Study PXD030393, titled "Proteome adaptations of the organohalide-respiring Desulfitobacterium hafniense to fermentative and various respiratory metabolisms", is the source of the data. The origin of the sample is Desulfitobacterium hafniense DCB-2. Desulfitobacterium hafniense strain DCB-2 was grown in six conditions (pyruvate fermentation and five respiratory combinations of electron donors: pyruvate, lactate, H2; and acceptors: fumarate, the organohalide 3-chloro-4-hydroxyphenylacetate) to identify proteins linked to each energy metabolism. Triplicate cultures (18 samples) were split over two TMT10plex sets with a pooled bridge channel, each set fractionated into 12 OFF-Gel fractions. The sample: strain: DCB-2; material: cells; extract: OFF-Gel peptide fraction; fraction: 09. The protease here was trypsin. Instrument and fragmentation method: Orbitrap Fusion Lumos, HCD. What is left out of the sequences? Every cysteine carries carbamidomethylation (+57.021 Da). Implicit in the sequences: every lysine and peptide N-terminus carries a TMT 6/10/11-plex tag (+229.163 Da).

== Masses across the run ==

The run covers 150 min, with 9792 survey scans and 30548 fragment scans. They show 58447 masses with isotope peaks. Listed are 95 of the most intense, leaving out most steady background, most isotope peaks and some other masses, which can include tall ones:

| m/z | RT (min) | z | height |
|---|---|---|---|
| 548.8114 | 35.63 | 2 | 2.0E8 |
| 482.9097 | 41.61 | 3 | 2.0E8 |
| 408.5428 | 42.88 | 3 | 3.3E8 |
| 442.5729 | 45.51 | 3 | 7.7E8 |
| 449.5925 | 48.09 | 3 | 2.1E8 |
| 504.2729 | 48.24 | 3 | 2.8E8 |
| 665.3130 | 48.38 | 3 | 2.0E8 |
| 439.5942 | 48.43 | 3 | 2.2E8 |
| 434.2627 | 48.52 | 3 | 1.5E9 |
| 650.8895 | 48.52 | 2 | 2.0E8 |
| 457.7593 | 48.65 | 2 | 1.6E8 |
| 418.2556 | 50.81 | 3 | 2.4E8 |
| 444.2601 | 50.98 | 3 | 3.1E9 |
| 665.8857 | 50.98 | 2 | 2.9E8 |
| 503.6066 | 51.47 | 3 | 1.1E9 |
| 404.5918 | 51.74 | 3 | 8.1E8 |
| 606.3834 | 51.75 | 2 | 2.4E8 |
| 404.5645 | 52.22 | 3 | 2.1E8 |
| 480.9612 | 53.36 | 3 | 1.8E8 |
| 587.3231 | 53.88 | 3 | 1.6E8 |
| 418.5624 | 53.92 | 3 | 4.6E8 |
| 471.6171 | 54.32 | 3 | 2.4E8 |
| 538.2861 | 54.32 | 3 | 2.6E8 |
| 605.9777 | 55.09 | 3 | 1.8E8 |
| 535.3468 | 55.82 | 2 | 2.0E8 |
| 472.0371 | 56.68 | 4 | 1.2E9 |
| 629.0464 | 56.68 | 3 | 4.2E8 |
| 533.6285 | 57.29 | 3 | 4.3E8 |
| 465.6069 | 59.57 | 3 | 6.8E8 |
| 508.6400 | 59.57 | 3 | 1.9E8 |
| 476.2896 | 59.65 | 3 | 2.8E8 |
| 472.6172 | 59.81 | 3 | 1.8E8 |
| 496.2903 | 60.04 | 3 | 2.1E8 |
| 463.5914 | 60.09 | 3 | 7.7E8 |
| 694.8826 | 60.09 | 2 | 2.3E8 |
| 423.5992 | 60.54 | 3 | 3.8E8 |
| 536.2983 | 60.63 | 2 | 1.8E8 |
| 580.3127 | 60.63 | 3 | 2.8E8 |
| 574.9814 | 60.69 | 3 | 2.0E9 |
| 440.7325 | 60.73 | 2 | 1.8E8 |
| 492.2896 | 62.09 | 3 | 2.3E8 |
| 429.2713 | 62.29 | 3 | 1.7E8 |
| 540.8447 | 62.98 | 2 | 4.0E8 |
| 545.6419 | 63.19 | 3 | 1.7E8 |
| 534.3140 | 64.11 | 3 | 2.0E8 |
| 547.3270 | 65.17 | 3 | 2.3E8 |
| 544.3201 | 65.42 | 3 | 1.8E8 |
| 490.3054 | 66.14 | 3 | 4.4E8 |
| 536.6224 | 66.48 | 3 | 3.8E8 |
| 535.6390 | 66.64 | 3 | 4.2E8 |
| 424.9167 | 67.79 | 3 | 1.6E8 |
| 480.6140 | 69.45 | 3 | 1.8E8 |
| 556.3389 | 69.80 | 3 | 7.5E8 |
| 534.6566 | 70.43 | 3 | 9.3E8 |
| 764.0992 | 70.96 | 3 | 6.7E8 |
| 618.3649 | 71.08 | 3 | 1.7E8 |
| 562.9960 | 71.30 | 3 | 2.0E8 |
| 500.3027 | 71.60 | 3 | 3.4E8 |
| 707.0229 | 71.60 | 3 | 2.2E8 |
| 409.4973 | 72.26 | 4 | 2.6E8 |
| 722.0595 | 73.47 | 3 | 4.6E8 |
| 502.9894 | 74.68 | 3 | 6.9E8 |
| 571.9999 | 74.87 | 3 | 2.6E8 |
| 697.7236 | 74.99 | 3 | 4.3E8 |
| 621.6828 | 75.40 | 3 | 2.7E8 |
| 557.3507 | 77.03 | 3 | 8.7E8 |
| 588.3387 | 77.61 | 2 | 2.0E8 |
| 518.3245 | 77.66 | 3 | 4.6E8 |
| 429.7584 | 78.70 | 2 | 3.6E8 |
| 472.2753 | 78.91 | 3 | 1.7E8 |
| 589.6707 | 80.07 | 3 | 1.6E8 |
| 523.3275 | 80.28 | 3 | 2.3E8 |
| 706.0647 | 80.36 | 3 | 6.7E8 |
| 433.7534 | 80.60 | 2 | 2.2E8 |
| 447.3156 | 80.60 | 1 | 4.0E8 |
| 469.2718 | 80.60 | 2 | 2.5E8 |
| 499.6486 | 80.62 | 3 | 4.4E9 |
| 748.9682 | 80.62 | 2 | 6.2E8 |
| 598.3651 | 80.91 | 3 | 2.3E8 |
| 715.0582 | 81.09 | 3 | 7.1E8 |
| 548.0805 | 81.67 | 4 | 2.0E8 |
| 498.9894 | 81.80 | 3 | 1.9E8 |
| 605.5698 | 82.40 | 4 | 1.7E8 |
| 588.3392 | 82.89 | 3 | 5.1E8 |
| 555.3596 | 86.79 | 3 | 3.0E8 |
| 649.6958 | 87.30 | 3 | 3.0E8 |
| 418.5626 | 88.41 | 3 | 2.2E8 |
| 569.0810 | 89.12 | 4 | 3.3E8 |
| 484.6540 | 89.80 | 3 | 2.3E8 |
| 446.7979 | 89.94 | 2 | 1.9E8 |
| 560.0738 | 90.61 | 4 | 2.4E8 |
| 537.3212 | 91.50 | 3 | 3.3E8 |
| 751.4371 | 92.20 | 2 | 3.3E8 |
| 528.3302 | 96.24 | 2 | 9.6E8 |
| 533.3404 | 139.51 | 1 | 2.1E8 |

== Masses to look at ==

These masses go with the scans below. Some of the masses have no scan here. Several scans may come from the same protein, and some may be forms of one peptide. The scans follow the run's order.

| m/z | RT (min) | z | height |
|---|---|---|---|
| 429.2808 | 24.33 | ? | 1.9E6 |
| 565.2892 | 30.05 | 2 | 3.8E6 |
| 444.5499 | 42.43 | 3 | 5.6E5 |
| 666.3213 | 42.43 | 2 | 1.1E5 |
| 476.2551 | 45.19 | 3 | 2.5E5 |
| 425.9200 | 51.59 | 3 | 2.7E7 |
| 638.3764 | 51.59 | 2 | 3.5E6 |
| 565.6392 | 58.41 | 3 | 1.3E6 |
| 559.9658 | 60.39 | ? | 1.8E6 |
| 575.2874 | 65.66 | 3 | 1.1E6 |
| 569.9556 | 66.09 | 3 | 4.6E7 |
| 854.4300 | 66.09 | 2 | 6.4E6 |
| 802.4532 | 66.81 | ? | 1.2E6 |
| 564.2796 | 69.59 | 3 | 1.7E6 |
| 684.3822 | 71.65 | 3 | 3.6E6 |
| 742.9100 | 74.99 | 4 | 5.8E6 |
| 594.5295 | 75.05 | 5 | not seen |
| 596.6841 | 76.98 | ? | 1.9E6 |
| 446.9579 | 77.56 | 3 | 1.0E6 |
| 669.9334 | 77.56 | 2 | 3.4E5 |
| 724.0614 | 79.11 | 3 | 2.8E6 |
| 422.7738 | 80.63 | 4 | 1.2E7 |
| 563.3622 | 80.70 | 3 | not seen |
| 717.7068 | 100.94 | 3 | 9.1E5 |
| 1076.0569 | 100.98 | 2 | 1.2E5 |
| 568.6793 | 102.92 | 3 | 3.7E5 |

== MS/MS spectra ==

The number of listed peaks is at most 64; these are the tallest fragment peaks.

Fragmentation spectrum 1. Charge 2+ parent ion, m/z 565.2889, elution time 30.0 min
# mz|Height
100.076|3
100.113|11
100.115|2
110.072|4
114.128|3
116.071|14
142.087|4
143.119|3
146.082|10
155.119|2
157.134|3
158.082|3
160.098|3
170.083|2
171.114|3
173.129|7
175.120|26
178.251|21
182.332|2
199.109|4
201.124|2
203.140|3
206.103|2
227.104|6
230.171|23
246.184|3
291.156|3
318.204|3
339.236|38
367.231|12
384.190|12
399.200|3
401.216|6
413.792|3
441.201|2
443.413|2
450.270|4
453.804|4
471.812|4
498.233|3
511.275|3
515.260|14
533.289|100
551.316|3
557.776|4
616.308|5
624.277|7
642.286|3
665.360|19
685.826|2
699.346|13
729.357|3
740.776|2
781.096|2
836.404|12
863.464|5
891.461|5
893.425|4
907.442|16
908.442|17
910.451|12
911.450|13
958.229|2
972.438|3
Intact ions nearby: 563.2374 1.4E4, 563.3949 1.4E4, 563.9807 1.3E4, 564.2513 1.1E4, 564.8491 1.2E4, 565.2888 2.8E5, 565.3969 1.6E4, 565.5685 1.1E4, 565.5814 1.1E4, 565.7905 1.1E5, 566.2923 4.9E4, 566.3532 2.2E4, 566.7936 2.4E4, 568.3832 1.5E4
Explained peaks: {"y1+": 175.120, "y3+": 401.216, "y4+": 515.260, "y5+": 616.308, "b1+": 367.231, "b4+": 729.357, "y3-NH3+": 384.190, "y4-NH3+": 498.233, "y6-CH4SO+": 699.346, "b2-CH4SO+": 450.270, "b3-CH4SO+": 551.316, "b4-CH4SO+": 665.360, "b6-CH4SO+": 891.461, "a1+": 339.236, "p-CH4SO++": 533.289, "Imm-H": 110.072, "tag ion": 230.171}
Top hit: HM(ox)TNPER, almost certain

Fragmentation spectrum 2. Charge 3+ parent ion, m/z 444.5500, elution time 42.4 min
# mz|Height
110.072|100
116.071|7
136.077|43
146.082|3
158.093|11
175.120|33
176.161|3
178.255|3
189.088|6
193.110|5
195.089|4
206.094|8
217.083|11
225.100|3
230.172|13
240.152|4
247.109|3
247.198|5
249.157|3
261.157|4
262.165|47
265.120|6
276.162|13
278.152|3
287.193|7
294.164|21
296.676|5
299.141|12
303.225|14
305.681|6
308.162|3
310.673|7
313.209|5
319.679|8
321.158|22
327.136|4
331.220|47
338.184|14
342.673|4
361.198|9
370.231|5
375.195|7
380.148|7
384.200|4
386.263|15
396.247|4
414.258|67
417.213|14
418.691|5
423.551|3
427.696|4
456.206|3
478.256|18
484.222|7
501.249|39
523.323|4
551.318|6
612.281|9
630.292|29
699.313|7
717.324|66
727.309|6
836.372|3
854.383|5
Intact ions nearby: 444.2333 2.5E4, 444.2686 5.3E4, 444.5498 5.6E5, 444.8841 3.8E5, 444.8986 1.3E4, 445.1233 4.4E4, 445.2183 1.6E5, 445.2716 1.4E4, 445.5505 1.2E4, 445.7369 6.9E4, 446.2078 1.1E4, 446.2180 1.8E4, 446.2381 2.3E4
Explained peaks: {"y1+": 175.120, "y2+": 338.184, "y3+": 501.249, "y4+": 630.292, "y5+": 717.324, "y6+": 854.383, "y6++": 427.696, "b1+": 331.220, "b2+": 478.256, "b3++": 308.162, "y1-NH3+": 158.093, "y2-NH3+": 321.158, "y3-NH3+": 484.222, "y4-H2O+": 612.281, "y5-H2O+": 699.313, "y6-H2O+": 836.372, "y6-H2O++": 418.691, "b2-CH4SO+": 414.258, "b3-CH4SO+": 551.318, "b4-H2O++": 342.673, "a1+": 303.225, "internal SE-CO": 189.088, "internal SE": 217.083, "internal HS": 225.100, "internal YY-CO": 299.141, "internal YY": 327.136, "internal SEY": 380.148, "Imm-H": 110.072, "Imm-Y": 136.077, "tag ion": 230.172}
Top hit: TM(ox)HSEYYR, almost certain

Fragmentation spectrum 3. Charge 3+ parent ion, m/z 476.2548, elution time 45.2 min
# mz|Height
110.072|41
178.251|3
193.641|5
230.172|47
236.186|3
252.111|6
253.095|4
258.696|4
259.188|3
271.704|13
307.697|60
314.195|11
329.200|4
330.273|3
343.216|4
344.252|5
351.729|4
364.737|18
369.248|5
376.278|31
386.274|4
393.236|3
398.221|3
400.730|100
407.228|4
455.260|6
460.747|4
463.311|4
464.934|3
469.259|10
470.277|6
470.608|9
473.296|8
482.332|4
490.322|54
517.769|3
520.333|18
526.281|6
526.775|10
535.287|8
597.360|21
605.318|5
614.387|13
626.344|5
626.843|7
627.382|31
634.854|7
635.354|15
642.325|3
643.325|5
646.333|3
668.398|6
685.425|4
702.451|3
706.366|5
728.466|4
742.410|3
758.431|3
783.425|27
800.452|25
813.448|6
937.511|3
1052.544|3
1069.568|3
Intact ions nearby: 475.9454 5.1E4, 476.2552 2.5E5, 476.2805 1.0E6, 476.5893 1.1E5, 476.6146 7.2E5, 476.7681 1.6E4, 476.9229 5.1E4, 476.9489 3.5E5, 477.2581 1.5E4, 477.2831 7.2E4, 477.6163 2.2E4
Explained peaks: {"y1+": 376.278, "y2+": 463.311, "y3+": 520.333, "y4++": 329.200, "y7++": 517.769, "b1+": 393.236, "b3-CH4SO+": 605.318, "b4-CH4SO+": 706.366, "Imm-H": 110.072, "tag ion": 230.172}
Top hit: YM(ox)ETHGSK, highly likely

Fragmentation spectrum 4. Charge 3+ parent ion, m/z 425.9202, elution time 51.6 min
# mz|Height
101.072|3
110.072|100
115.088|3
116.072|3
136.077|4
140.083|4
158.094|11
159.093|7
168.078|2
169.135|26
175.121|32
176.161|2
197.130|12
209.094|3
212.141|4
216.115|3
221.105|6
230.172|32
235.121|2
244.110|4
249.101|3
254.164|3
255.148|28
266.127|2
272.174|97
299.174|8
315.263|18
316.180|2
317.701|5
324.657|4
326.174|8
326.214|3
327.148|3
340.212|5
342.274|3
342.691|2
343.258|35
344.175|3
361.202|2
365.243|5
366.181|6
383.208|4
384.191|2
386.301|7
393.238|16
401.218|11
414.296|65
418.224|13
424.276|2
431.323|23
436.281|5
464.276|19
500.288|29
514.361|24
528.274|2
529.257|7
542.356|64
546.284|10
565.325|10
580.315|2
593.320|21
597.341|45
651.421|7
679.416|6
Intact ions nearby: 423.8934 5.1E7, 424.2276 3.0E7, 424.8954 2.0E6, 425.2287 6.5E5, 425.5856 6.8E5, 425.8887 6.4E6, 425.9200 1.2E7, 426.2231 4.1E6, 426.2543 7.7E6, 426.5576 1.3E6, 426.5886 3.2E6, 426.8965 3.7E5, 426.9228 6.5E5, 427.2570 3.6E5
Explained peaks: {"y1+": 175.121, "y2+": 272.174, "y3+": 401.218, "y4+": 500.288, "y5+": 597.341, "y5++": 299.174, "b1+": 343.258, "b2+": 414.296, "b3+": 542.356, "b4+": 679.416, "b4++": 340.212, "y1-NH3+": 158.094, "y2-H2O+": 254.164, "y2-NH3+": 255.148, "y3-H2O+": 383.208, "y3-NH3+": 384.191, "y5-NH3+": 580.315, "a1+": 315.263, "a2+": 386.301, "a3+": 514.361, "a4+": 651.421, "internal PV-CO": 169.135, "internal PV": 197.130, "internal HP": 235.121, "internal QH": 266.127, "internal PVE": 326.174, "Imm-Q": 101.072, "Imm-H": 110.072, "tag ion": 230.172}
Top hit: IAQHPVEPR, almost certain

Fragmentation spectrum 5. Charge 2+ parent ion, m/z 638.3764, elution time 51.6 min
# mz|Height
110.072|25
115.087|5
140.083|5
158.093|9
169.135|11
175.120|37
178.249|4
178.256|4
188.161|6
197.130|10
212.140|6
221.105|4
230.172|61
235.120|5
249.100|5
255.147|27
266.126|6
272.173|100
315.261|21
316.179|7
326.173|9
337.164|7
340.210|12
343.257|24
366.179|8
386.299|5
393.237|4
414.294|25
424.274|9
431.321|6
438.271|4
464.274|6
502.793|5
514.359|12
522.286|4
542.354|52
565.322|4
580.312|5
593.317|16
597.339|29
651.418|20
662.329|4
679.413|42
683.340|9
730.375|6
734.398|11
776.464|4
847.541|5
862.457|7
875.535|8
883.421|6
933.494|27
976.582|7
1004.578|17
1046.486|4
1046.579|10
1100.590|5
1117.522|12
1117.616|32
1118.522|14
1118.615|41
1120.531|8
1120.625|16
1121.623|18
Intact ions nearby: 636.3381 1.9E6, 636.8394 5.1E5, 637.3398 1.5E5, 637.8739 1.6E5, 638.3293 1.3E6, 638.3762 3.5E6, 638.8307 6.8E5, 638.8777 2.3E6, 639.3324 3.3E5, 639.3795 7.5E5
Same neutral mass as scan 4, in a different charge state and at about the same time. The peaks in common include that scan's b1+, b2+, b3+, b4+, b4++, y1+, y2+ and y5+.
Explained peaks: {"y1+": 175.120, "y2+": 272.173, "y5+": 597.339, "y6+": 734.398, "y7+": 862.457, "y8+": 933.494, "b1+": 343.257, "b2+": 414.294, "b3+": 542.354, "b4+": 679.413, "b4++": 340.210, "b5+": 776.464, "b6+": 875.535, "b6++": 438.271, "b7+": 1004.578, "b7++": 502.793, "y1-NH3+": 158.093, "y2-NH3+": 255.147, "y5-NH3+": 580.312, "a1+": 315.261, "a2+": 386.299, "a3+": 514.359, "a4+": 651.418, "a6+": 847.541, "a7+": 976.582, "internal PV-CO": 169.135, "internal PV": 197.130, "internal HP": 235.120, "internal QH": 266.126, "internal PVE": 326.173, "internal AQH": 337.164, "Imm-H": 110.072, "tag ion": 230.172}
Top hit: IAQHPVEPR, almost certain
Apparently also in the isolation window: YAEHQGWR, 2+, precursor 638.33. Ions: b2+ 464.274, b3+ 593.317, y5+ 683.340, b4+ 730.375, y7+ 883.421

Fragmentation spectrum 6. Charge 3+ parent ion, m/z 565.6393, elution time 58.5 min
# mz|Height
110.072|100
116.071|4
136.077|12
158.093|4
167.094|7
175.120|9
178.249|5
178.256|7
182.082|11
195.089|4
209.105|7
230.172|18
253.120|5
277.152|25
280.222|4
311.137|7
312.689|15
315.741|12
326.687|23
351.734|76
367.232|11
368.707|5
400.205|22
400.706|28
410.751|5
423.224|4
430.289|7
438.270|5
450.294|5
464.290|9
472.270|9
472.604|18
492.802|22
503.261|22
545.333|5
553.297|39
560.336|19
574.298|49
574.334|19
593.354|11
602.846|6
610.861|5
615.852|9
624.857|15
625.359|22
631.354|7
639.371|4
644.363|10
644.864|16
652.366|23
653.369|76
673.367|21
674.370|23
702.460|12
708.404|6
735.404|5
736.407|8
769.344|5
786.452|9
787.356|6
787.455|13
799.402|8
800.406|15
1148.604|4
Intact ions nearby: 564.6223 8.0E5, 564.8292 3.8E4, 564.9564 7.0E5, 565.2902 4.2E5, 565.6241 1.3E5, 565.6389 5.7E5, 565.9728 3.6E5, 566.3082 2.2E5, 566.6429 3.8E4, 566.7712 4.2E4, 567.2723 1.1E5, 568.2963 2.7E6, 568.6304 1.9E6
Explained peaks: {"y1+": 182.082, "y2+": 253.120, "b2+": 702.460, "b2++": 351.734, "b4++": 464.290, "b5++": 492.802, "b6++": 574.334, "b7++": 624.857, "b8++": 653.369, "b7-H2O++": 615.852, "b8-H2O++": 644.363, "Imm-H": 110.072, "Imm-Y": 136.077, "tag ion": 230.172, "b7++ iso1": 625.359}
Top hit: KDPQGYTGHAY, almost certain

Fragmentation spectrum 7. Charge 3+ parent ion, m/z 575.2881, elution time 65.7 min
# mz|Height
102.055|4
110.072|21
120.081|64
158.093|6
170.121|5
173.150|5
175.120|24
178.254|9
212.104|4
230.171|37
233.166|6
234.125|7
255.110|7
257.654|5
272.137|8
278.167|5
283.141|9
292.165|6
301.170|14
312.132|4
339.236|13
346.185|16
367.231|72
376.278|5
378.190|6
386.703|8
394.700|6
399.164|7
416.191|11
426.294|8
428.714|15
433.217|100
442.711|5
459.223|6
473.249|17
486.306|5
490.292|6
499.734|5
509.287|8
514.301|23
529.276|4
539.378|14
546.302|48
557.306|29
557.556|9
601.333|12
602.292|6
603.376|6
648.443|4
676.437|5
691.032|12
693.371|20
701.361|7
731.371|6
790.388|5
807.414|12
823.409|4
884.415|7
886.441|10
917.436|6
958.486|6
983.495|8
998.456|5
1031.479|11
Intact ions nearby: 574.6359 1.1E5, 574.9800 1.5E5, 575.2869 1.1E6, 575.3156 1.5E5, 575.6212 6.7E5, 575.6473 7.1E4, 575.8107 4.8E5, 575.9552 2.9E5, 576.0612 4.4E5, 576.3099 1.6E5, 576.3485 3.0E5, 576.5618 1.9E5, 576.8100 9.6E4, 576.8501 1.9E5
Explained peaks: none
Top hit: not identified

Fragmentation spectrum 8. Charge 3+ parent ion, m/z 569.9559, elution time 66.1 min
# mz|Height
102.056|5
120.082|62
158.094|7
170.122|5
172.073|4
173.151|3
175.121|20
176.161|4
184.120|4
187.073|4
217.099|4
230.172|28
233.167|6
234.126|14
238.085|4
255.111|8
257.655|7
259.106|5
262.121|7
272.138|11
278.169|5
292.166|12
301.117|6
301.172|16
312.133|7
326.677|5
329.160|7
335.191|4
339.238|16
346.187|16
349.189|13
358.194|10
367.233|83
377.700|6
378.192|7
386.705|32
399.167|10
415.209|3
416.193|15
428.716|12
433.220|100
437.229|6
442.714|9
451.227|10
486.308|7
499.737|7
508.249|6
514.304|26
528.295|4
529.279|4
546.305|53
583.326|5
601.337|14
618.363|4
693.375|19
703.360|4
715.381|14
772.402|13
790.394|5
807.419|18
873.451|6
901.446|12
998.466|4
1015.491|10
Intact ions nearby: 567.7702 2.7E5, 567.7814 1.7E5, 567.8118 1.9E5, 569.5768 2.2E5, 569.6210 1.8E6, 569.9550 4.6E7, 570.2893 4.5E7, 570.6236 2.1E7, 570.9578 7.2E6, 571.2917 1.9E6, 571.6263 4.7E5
Explained peaks: {"y1+": 175.121, "y3+": 346.187, "y4+": 433.220, "y5+": 546.305, "y6+": 693.375, "y7+": 807.419, "b1+": 367.233, "b1++": 184.120, "b2+": 514.304, "b2++": 257.655, "b3+": 601.337, "b3++": 301.172, "b4+": 715.381, "b4++": 358.194, "b5+": 772.402, "b5++": 386.705, "b6+": 901.446, "b6++": 451.227, "b7+": 1015.491, "b7++": 508.249, "y1-NH3+": 158.094, "y2-NH3+": 272.138, "y3-NH3+": 329.160, "y4-H2O+": 415.209, "y4-NH3+": 416.193, "y5-H2O+": 528.295, "y5-NH3+": 529.279, "y7-NH3+": 790.394, "b3-H2O+": 583.326, "b3-H2O++": 292.166, "b4-H2O++": 349.189, "b5-H2O++": 377.700, "b5-NH3++": 378.192, "b6-NH3++": 442.714, "b7-NH3+": 998.466, "b7-NH3++": 499.737, "a1+": 339.238, "a2+": 486.308, "a6+": 873.451, "internal NG": 172.073, "internal GE": 187.073, "internal NF-CO": 234.126, "internal SNG": 259.106, "internal NF": 262.121, "internal NGE": 301.117, "Imm-E": 102.056, "Imm-F": 120.082, "tag ion": 230.172}
Top hit: HFSNGENFISGNR, almost certain

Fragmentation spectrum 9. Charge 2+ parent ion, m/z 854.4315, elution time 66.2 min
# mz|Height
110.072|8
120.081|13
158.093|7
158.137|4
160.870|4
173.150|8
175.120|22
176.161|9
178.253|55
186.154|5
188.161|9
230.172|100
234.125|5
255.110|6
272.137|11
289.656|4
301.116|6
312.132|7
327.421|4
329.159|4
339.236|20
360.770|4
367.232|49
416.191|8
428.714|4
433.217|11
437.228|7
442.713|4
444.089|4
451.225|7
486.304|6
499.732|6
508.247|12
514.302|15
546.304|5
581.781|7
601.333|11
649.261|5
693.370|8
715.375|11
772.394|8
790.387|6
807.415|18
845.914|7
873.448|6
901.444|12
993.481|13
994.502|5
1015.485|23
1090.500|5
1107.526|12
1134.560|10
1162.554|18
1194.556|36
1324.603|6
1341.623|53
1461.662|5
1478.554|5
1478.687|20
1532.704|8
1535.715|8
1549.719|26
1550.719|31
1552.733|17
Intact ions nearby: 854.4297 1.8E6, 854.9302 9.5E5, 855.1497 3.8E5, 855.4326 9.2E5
The same neutral mass as scan 8, in a different charge state and at about the same time. Shared peaks include scan 8's b6++, b7+, b7++, y1+, y4+, y5+, y6+ and y7+.
Explained peaks: {"y1+": 175.120, "y4+": 433.217, "y5+": 546.304, "y6+": 693.370, "y7+": 807.415, "y9+": 993.481, "y10+": 1107.526, "y11+": 1194.556, "y12+": 1341.623, "b1+": 367.232, "b2+": 514.302, "b3+": 601.333, "b4+": 715.375, "b5+": 772.394, "b6+": 901.444, "b6++": 451.225, "b7+": 1015.485, "b7++": 508.247, "b8+": 1162.554, "b8++": 581.781, "y1-NH3+": 158.093, "y2-NH3+": 272.137, "y3-NH3+": 329.159, "y4-NH3+": 416.191, "y7-NH3+": 790.387, "y10-NH3+": 1090.500, "y12-NH3+": 1324.603, "b6-NH3++": 442.713, "b7-NH3++": 499.732, "a1+": 339.236, "a2+": 486.304, "a6+": 873.448, "a8+": 1134.560, "p-NH3++": 845.914, "internal NGE": 301.116, "Imm-H": 110.072, "Imm-F": 120.081, "tag ion": 230.172}
Top hit: HFSNGENFISGNR, almost certain

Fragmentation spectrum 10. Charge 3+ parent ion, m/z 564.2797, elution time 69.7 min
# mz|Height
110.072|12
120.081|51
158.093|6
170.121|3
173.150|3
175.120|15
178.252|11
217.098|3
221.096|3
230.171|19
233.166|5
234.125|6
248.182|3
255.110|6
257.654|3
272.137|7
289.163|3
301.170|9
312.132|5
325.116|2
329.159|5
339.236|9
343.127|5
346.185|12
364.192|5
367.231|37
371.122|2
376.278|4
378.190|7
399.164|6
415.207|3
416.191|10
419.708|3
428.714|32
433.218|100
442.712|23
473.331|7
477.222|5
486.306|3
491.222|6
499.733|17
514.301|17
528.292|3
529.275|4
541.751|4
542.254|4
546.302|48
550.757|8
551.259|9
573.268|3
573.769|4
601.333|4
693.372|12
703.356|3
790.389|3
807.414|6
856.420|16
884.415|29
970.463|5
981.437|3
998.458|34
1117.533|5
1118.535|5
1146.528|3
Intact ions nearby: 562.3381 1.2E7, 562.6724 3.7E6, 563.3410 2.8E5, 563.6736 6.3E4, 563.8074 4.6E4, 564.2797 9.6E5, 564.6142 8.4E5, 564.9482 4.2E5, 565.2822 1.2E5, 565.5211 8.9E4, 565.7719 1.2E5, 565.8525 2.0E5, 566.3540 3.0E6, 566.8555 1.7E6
Against scan 8, this peptide measures about 17.03 Da lighter. Recurring here: scan 8's b3+, b3++, y1+, y3+, y4+, y5+, y6+ and y7+. Moved by the same mass, divided by the ion's charge: scan 8's b5++ to 378.190, b6+ to 884.415, b6++ to 442.712, b7+ to 998.458, b7++ to 499.733.
Explained peaks: {"y1+": 175.120, "y2+": 289.163, "y3+": 346.185, "y4+": 433.218, "y5+": 546.302, "y6+": 693.372, "y7+": 807.414, "b1+": 367.231, "b2+": 514.301, "b2++": 257.654, "b3+": 601.333, "b3++": 301.170, "b5++": 378.190, "b6+": 884.415, "b6++": 442.712, "b7+": 998.458, "b7++": 499.733, "b8++": 573.268, "y1-NH3+": 158.093, "y2-NH3+": 272.137, "y3-NH3+": 329.159, "y4-H2O+": 415.207, "y4-NH3+": 416.191, "y5-H2O+": 528.292, "y5-NH3+": 529.275, "y7-NH3+": 790.389, "b7-NH3+": 981.437, "b7-NH3++": 491.222, "a1+": 339.236, "a2+": 486.306, "a6+": 856.420, "a7+": 970.463, "internal SN(-nh3)GE": 371.122, "Imm-H": 110.072, "Imm-F": 120.081, "tag ion": 230.171, "b8++ iso1": 573.769}
Top hit: HFSN(-nh3)GENFISGNR, more likely than not

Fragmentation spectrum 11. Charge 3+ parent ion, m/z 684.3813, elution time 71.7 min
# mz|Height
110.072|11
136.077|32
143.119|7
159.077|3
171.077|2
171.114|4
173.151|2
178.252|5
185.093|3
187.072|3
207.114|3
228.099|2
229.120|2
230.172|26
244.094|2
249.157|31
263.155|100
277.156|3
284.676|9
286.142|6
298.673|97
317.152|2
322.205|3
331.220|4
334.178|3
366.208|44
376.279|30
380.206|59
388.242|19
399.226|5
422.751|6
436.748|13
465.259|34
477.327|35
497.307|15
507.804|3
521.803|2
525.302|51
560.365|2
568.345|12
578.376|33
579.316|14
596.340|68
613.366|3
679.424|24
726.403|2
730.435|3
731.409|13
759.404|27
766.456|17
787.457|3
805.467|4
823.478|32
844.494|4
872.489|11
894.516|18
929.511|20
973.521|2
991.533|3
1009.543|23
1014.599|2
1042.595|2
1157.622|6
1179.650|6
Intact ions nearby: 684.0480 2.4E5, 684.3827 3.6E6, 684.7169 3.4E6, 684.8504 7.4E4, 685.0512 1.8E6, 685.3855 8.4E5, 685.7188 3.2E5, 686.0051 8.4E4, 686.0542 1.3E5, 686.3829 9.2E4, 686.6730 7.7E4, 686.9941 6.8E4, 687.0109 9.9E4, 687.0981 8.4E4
Explained peaks: {"y1+": 376.279, "y2+": 477.327, "y3+": 578.376, "y4+": 679.424, "y5+": 766.456, "y6+": 823.478, "y7+": 894.516, "y8+": 1009.543, "y10+": 1179.650, "b1+": 331.220, "b2+": 388.242, "b3+": 525.302, "b3++": 263.155, "b4+": 596.340, "b4++": 298.673, "b5+": 759.404, "b5++": 380.206, "b6+": 872.489, "b6++": 436.748, "b7+": 929.511, "b7++": 465.259, "b8+": 1042.595, "b8++": 521.803, "b9+": 1157.622, "b9++": 579.316, "y3-H2O+": 560.365, "y6-H2O+": 805.467, "y8-H2O+": 991.533, "a3+": 497.307, "a4+": 568.345, "a5+": 731.409, "a6+": 844.494, "a8+": 1014.599, "internal LG-CO": 143.119, "internal DA-CO": 159.077, "internal LG": 171.114, "internal DA": 187.072, "internal ID": 229.120, "internal DAG": 244.094, "internal YL": 277.156, "internal GID": 286.142, "internal YLG": 334.178, "internal LGID": 399.226, "Imm-H": 110.072, "Imm-Y": 136.077, "tag ion": 230.172}
Top hit: TGHAYLGIDAGSTTTK, almost certain

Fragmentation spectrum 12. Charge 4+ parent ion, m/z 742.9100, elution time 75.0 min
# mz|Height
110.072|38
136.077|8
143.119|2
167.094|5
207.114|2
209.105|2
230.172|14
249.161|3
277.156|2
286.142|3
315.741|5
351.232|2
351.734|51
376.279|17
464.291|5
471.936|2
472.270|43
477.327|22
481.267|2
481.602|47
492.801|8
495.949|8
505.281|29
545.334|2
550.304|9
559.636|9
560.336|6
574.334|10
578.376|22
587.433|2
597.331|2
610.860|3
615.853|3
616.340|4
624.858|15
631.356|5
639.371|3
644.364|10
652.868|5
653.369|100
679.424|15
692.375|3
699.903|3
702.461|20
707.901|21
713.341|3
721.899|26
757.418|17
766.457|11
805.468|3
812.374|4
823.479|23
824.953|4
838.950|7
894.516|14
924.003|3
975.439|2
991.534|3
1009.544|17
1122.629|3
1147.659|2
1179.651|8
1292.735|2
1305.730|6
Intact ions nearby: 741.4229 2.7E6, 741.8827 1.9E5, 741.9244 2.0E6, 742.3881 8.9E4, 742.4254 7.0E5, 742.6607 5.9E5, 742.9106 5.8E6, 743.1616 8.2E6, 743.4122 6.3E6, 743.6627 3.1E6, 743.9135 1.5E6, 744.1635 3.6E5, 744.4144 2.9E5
Compared with scan 11, this peptide measures about 917.49 Da heavier. The peaks in common include scan 11's y2+, y3+, y4+, y5+, y6+, y7+, y8+ and y10+. Moved by the same mass, divided by the ion's charge: that scan's b2+ to 1305.730 (b8+ here), b3++ to 721.899 (b9++ here), b4++ to 757.418 (b10++ here), b5++ to 838.950 (b11++ here), b7++ to 924.003 (b13++ here).
Explained peaks: {"y1+": 376.279, "y2+": 477.327, "y3+": 578.376, "y4+": 679.424, "y5+": 766.457, "y6+": 823.479, "y7+": 894.516, "y8+": 1009.544, "y8++": 505.281, "y9+": 1122.629, "y10+": 1179.651, "y11+": 1292.735, "b1+": 587.433, "b2+": 702.461, "b2++": 351.734, "b4++": 464.291, "b5++": 492.801, "b6+": 1147.659, "b6++": 574.334, "b7++": 624.858, "b8+": 1305.730, "b8++": 653.369, "b9++": 721.899, "b9+++": 481.602, "b10++": 757.418, "b11++": 838.950, "b11+++": 559.636, "b12+++": 597.331, "b13++": 924.003, "b13+++": 616.340, "b15+++": 692.375, "y6-H2O+": 805.468, "y8-H2O+": 991.534, "b7-H2O++": 615.853, "b8-H2O++": 644.364, "internal HA": 209.105, "internal YL-CO": 249.161, "internal YL": 277.156, "internal GID": 286.142, "Imm-H": 110.072, "Imm-Y": 136.077, "tag ion": 230.172}
Top hit: KDPQGYTGHAYLGIDAGSTTTK, almost certain

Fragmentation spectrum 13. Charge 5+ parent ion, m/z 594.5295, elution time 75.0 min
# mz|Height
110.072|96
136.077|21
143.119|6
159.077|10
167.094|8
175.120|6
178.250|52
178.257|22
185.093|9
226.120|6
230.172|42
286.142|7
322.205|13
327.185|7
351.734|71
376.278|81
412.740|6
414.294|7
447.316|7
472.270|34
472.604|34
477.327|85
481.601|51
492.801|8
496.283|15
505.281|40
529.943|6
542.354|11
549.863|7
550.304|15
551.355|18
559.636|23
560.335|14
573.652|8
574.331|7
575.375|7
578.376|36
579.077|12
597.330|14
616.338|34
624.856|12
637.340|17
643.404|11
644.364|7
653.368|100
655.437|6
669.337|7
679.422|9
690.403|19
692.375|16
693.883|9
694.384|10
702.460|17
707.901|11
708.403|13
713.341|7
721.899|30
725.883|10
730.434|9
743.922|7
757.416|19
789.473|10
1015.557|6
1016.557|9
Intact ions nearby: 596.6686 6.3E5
The same neutral mass as scan 12, in a different charge state and at about the same time. Recurring here: that scan's b12+++, b13+++, b15+++, y1+, y2+, y3+, y4+ and y8++.
Explained peaks: {"y1+": 376.278, "y2+": 477.327, "y3+": 578.376, "y4+": 679.422, "y8++": 505.281, "b2+": 702.460, "b2++": 351.734, "b5++": 492.801, "b6++": 574.331, "b7++": 624.856, "b8++": 653.368, "b9++": 721.899, "b9+++": 481.601, "b10++": 757.416, "b11+++": 559.636, "b12+++": 597.330, "b13+++": 616.338, "b15+++": 692.375, "b8-H2O++": 644.364, "internal TG": 159.077, "internal PQ": 226.120, "internal GID": 286.142, "Imm-H": 110.072, "Imm-Y": 136.077, "tag ion": 230.172}
Top hit: KDPQGYTGHAYLGIDAGSTTTK, almost certain

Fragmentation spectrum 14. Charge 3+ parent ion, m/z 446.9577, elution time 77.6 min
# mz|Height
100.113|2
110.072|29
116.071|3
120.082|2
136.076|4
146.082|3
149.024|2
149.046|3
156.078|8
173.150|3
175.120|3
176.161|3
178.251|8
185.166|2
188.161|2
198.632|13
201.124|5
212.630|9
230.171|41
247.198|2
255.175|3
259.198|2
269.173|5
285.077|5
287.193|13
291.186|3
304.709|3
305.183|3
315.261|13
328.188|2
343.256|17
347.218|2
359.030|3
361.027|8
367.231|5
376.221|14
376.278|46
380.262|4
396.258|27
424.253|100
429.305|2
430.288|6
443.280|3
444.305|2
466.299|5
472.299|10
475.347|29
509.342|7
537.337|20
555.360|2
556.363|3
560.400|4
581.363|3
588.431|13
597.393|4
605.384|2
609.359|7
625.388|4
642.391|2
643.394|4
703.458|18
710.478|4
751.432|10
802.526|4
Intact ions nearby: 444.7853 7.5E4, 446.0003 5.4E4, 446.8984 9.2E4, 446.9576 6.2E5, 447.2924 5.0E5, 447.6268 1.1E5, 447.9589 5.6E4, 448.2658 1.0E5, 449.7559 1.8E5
Explained peaks: {"y1+": 376.278, "y2+": 475.347, "y3+": 588.431, "y4+": 703.458, "y5+": 802.526, "b1+": 287.193, "b2+": 424.253, "b2++": 212.630, "b3+": 537.337, "b3++": 269.173, "b5+": 751.432, "b5++": 376.221, "a1+": 259.198, "a2+": 396.258, "a3+": 509.342, "internal IVD": 328.188, "Imm-H": 110.072, "tag ion": 230.171}
Top hit: GHIVDLVK, almost certain

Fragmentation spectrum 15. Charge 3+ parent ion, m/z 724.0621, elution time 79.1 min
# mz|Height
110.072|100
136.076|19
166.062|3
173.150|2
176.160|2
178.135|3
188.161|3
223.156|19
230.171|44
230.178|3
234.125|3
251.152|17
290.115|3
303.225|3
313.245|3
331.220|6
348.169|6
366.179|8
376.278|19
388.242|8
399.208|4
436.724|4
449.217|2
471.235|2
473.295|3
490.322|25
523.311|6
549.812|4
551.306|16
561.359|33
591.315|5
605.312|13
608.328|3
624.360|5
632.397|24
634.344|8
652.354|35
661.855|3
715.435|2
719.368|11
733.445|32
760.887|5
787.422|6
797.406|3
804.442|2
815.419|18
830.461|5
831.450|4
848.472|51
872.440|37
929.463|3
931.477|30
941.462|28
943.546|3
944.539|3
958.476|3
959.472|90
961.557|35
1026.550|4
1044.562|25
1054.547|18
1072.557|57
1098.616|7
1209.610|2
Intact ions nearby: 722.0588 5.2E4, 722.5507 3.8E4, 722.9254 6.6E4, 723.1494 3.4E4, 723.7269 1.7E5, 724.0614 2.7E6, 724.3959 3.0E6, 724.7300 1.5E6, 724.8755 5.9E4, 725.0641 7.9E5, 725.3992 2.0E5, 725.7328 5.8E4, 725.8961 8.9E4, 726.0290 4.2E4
Explained peaks: {"y1+": 376.278, "y2+": 490.322, "y3+": 561.359, "y4+": 632.397, "y5+": 733.445, "y6+": 848.472, "y7+": 961.557, "y8+": 1098.616, "y8++": 549.812, "b1+": 331.220, "b2+": 388.242, "b3+": 551.306, "b4+": 652.354, "b5+": 815.419, "b6+": 872.440, "b7+": 959.472, "b8+": 1072.557, "b9+": 1209.610, "b9++": 605.312, "b10++": 661.855, "b11++": 719.368, "y2-NH3+": 473.295, "y5-H2O+": 715.435, "y6-H2O+": 830.461, "y6-NH3+": 831.450, "y7-H2O+": 943.546, "y7-NH3+": 944.539, "b4-H2O+": 634.344, "b5-H2O+": 797.406, "b7-H2O+": 941.462, "b8-H2O+": 1054.547, "b12-H2O++": 760.887, "a1+": 303.225, "a3+": 523.311, "a4+": 624.360, "a5+": 787.422, "a7+": 931.477, "a8+": 1044.562, "internal LH-CO": 223.156, "internal LH": 251.152, "internal HLD": 366.179, "Imm-H": 110.072, "Imm-Y": 136.076, "tag ion": 230.171}
Top hit: TGYTYGSLHLDTAANK, almost certain

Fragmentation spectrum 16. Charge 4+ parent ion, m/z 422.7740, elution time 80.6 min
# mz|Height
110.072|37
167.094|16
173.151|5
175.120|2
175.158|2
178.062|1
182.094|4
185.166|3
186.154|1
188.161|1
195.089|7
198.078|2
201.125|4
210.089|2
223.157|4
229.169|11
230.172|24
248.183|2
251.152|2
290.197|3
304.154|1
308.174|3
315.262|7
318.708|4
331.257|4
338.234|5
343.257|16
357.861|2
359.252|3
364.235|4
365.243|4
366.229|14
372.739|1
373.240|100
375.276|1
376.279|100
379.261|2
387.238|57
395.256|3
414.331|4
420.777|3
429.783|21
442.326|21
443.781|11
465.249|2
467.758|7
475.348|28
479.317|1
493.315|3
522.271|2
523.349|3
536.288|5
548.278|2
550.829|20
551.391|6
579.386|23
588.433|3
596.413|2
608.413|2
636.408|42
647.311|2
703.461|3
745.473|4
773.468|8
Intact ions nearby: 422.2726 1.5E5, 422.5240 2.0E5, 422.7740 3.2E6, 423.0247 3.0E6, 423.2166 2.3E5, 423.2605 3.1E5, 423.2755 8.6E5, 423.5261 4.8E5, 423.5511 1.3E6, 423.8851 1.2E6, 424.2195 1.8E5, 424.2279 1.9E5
Compared with scan 14, this peptide measures about 349.22 Da heavier. The peaks in common include that scan's y1+, y2+, y3+ and y4+. Shifted by that mass, divided by the ion's charge: scan 14's b1+ to 636.408 (b4+ here), b2+ to 773.468 (b5+ here), b2++ to 387.238 (b5++ here), b3++ to 443.781 (b6++ here), b5++ to 550.829 (b8++ here).
Explained peaks: {"y1+": 376.279, "y2+": 475.348, "y3+": 588.433, "y4+": 703.461, "b1+": 343.257, "b2+": 442.326, "b3+": 579.386, "b3++": 290.197, "b4+": 636.408, "b4++": 318.708, "b5+": 773.468, "b5++": 387.238, "b6++": 443.781, "b7++": 493.315, "b8++": 550.829, "y1-NH3+": 359.252, "a1+": 315.262, "a2+": 414.331, "a3+": 551.391, "a4+": 608.413, "a5+": 745.473, "internal HG-CO": 167.094, "internal HG": 195.089, "internal HI-CO": 223.157, "internal HI": 251.152, "internal GHI": 308.174, "internal HIVD": 465.249, "Imm-H": 110.072, "tag ion": 230.172}
Top hit: LVHGHIVDLVK, almost certain

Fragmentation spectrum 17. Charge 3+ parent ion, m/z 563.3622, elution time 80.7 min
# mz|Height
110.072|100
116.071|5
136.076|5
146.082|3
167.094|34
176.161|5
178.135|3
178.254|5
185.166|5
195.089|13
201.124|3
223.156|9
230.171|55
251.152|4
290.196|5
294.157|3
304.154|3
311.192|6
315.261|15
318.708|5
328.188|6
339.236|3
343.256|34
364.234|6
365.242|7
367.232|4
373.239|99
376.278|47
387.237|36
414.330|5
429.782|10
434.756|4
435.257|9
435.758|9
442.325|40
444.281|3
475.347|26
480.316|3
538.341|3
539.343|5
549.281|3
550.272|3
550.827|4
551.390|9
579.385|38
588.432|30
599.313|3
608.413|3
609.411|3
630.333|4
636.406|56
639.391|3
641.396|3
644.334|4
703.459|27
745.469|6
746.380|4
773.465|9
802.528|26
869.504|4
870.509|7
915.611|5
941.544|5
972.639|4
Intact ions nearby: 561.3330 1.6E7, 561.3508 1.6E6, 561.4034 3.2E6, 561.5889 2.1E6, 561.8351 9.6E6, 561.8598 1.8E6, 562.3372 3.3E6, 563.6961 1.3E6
The same neutral mass as scan 16, in a different charge state and at about the same time. Shared peaks include that scan's b4++, b5+, b5++, b8++, y1+, y2+, y3+ and y4+.
Explained peaks: {"y1+": 376.278, "y2+": 475.347, "y3+": 588.432, "y4+": 703.459, "y5+": 802.528, "y6+": 915.611, "b1+": 343.256, "b2+": 442.325, "b3+": 579.385, "b3++": 290.196, "b4+": 636.406, "b4++": 318.708, "b5+": 773.465, "b5++": 387.237, "b8++": 550.827, "a1+": 315.261, "a2+": 414.330, "a3+": 551.390, "a4+": 608.413, "a5+": 745.469, "internal HG-CO": 167.094, "internal HG": 195.089, "internal HI-CO": 223.156, "internal HI": 251.152, "internal VHG": 294.157, "internal IVD": 328.188, "Imm-H": 110.072, "tag ion": 230.171}
Top hit: LVHGHIVDLVK, almost certain

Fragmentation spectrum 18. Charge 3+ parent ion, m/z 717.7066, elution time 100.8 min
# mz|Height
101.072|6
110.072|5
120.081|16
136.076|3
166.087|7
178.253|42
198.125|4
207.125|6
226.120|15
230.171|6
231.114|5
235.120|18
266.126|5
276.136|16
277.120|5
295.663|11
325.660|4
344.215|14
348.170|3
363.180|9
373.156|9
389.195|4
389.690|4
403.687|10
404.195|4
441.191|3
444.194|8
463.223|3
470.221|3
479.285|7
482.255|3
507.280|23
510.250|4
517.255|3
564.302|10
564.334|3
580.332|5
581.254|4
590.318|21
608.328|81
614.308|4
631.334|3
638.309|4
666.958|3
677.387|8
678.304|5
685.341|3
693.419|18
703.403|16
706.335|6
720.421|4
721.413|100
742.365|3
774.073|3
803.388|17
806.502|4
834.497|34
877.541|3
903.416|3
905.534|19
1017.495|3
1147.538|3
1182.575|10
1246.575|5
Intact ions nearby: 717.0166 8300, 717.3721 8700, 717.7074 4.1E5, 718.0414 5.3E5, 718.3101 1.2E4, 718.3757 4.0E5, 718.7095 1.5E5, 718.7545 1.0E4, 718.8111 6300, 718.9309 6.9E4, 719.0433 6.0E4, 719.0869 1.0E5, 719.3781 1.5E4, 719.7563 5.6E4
Explained peaks: {"y1+": 166.087, "y5+": 706.335, "y6+": 803.388, "y10+": 1246.575, "b1+": 344.215, "b2+": 507.280, "b3+": 608.328, "b4+": 721.413, "b5+": 834.497, "b6+": 905.534, "y2-H2O+": 276.136, "y2-NH3+": 277.120, "y10-CH4SO+": 1182.575, "b3-H2O+": 590.318, "b4-H2O+": 703.403, "a2+": 479.285, "a3+": 580.332, "a4+": 693.419, "a5+": 806.502, "a6+": 877.541, "internal PQ-CO": 198.125, "internal PH-CO": 207.125, "internal PQ": 226.120, "internal PH": 235.120, "internal HQ": 266.126, "internal PHQ": 363.180, "internal PQM(ox)": 373.156, "internal QFQ": 404.195, "internal APQM(ox)": 444.194, "internal PHQF": 510.250, "internal PHQFQ": 638.309, "internal PQM(ox)APH": 678.304, "Imm-Q": 101.072, "Imm-H": 110.072, "Imm-F": 120.081, "Imm-Y": 136.076, "tag ion": 230.171}
Top hit: NYTIIAPQM(ox)APHQFQF, highly likely / NYTIIAP(ox)QMAPHQFQF, less likely

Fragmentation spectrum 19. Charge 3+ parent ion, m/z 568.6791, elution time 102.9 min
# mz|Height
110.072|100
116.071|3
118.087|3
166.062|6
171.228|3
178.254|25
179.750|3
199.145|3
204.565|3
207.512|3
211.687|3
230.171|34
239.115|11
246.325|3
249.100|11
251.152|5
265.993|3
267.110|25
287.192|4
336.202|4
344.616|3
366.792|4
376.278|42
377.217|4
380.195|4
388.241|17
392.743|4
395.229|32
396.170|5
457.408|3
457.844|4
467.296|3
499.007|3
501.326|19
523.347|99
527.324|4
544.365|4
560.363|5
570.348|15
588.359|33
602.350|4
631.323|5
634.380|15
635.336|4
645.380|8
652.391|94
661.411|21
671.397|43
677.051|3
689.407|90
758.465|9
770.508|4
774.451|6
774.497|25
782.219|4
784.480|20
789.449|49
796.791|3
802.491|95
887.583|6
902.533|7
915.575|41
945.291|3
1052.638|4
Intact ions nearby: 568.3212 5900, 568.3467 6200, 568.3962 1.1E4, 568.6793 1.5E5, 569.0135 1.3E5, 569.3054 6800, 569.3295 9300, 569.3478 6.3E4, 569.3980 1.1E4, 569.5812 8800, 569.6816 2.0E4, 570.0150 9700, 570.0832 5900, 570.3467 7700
Explained peaks: {"y1+": 376.278, "y2+": 523.347, "y3+": 652.391, "y4+": 789.449, "y4++": 395.229, "y5+": 902.533, "y8++": 602.350, "b1+": 287.192, "b2+": 388.241, "b3+": 501.326, "b4+": 588.359, "b5+": 689.407, "b6+": 802.491, "b7+": 915.575, "b8+": 1052.638, "y3-H2O+": 634.380, "b4-H2O+": 570.348, "b5-H2O+": 671.397, "b6-H2O+": 784.480, "a4+": 560.363, "a5+": 661.411, "a6+": 774.497, "a7+": 887.583, "internal HE-CO": 239.115, "internal HE-H2O": 249.100, "internal IH": 251.152, "internal HE": 267.110, "internal IHE": 380.195, "Imm-H": 110.072, "tag ion": 230.171}
Top hit: GTLSTLIHEFK, almost certain

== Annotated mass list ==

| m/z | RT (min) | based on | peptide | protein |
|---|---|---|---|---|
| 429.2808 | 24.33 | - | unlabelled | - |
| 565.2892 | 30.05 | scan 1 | HM(ox)TNPER | CoA-substrate-specific enzyme activase (B8FYN3) |
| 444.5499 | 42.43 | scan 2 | TM(ox)HSEYYR | queA |
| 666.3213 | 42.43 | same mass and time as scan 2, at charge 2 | TM(ox)HSEYYR | queA |
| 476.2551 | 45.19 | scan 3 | YM(ox)ETHGSK | CoA-substrate-specific enzyme activase (B8FYN3) |
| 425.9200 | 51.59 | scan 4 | IAQHPVEPR | queA |
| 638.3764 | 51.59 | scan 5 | IAQHPVEPR | queA |
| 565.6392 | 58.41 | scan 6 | KDPQGYTGHAY | CoA-substrate-specific enzyme activase (B8FYN3) |
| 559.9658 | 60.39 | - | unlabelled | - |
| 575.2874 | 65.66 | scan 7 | unlabelled | - |
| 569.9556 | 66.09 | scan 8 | HFSNGENFISGNR | CoA-substrate-specific enzyme activase (B8FYN3) |
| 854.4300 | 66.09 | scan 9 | HFSNGENFISGNR | CoA-substrate-specific enzyme activase (B8FYN3) |
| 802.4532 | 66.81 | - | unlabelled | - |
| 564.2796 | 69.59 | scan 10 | HFSN(-nh3)GENFISGNR (uncertain) | CoA-substrate-specific enzyme activase (B8FYN3), if the peptide is right |
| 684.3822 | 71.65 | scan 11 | TGHAYLGIDAGSTTTK | CoA-substrate-specific enzyme activase (B8FYN3) |
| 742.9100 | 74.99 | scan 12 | KDPQGYTGHAYLGIDAGSTTTK | CoA-substrate-specific enzyme activase (B8FYN3) |
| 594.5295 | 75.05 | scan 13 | KDPQGYTGHAYLGIDAGSTTTK | CoA-substrate-specific enzyme activase (B8FYN3) |
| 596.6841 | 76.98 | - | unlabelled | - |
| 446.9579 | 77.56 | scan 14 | GHIVDLVK | CoA-substrate-specific enzyme activase (B8FYN3) |
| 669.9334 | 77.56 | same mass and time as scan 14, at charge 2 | GHIVDLVK | CoA-substrate-specific enzyme activase (B8FYN3) |
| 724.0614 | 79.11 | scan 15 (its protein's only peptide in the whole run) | TGYTYGSLHLDTAANK | Stage 0 sporulation protein A homolog (B8FSL6) (rests on one peptide) |
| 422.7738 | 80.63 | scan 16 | LVHGHIVDLVK | CoA-substrate-specific enzyme activase (B8FYN3) |
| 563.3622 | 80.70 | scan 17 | LVHGHIVDLVK | CoA-substrate-specific enzyme activase (B8FYN3) |
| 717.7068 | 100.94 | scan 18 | NYTIIAPQM(ox)APHQFQF (site uncertain) | CoA-substrate-specific enzyme activase (B8FYN3) |
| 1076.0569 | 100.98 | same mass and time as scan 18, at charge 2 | NYTIIAPQM(ox)APHQFQF (site uncertain) | CoA-substrate-specific enzyme activase (B8FYN3) |
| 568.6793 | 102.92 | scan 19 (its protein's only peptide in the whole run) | GTLSTLIHEFK | rsmI (rests on one peptide) |

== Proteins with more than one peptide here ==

- Scans 1, 3, 6, 8, 9, 11, 12, 13, 14, 16, 17 and 18: 9 peptides of CoA-substrate-specific enzyme activase (Dhaf_2933, B8FYN3). These scans cover residues 311-332, 619-631, 727-737, 848-855, 893-899 and 1011-1026 of its 1415 residues. Scan 10 may belong here too.
- Scans 2, 4 and 5: 2 peptides of S-adenosylmethionine:tRNA ribosyltransferase-isomerase (queA, B8FQV3). These scans cover residues 15-23 and 223-230 of its 341 residues.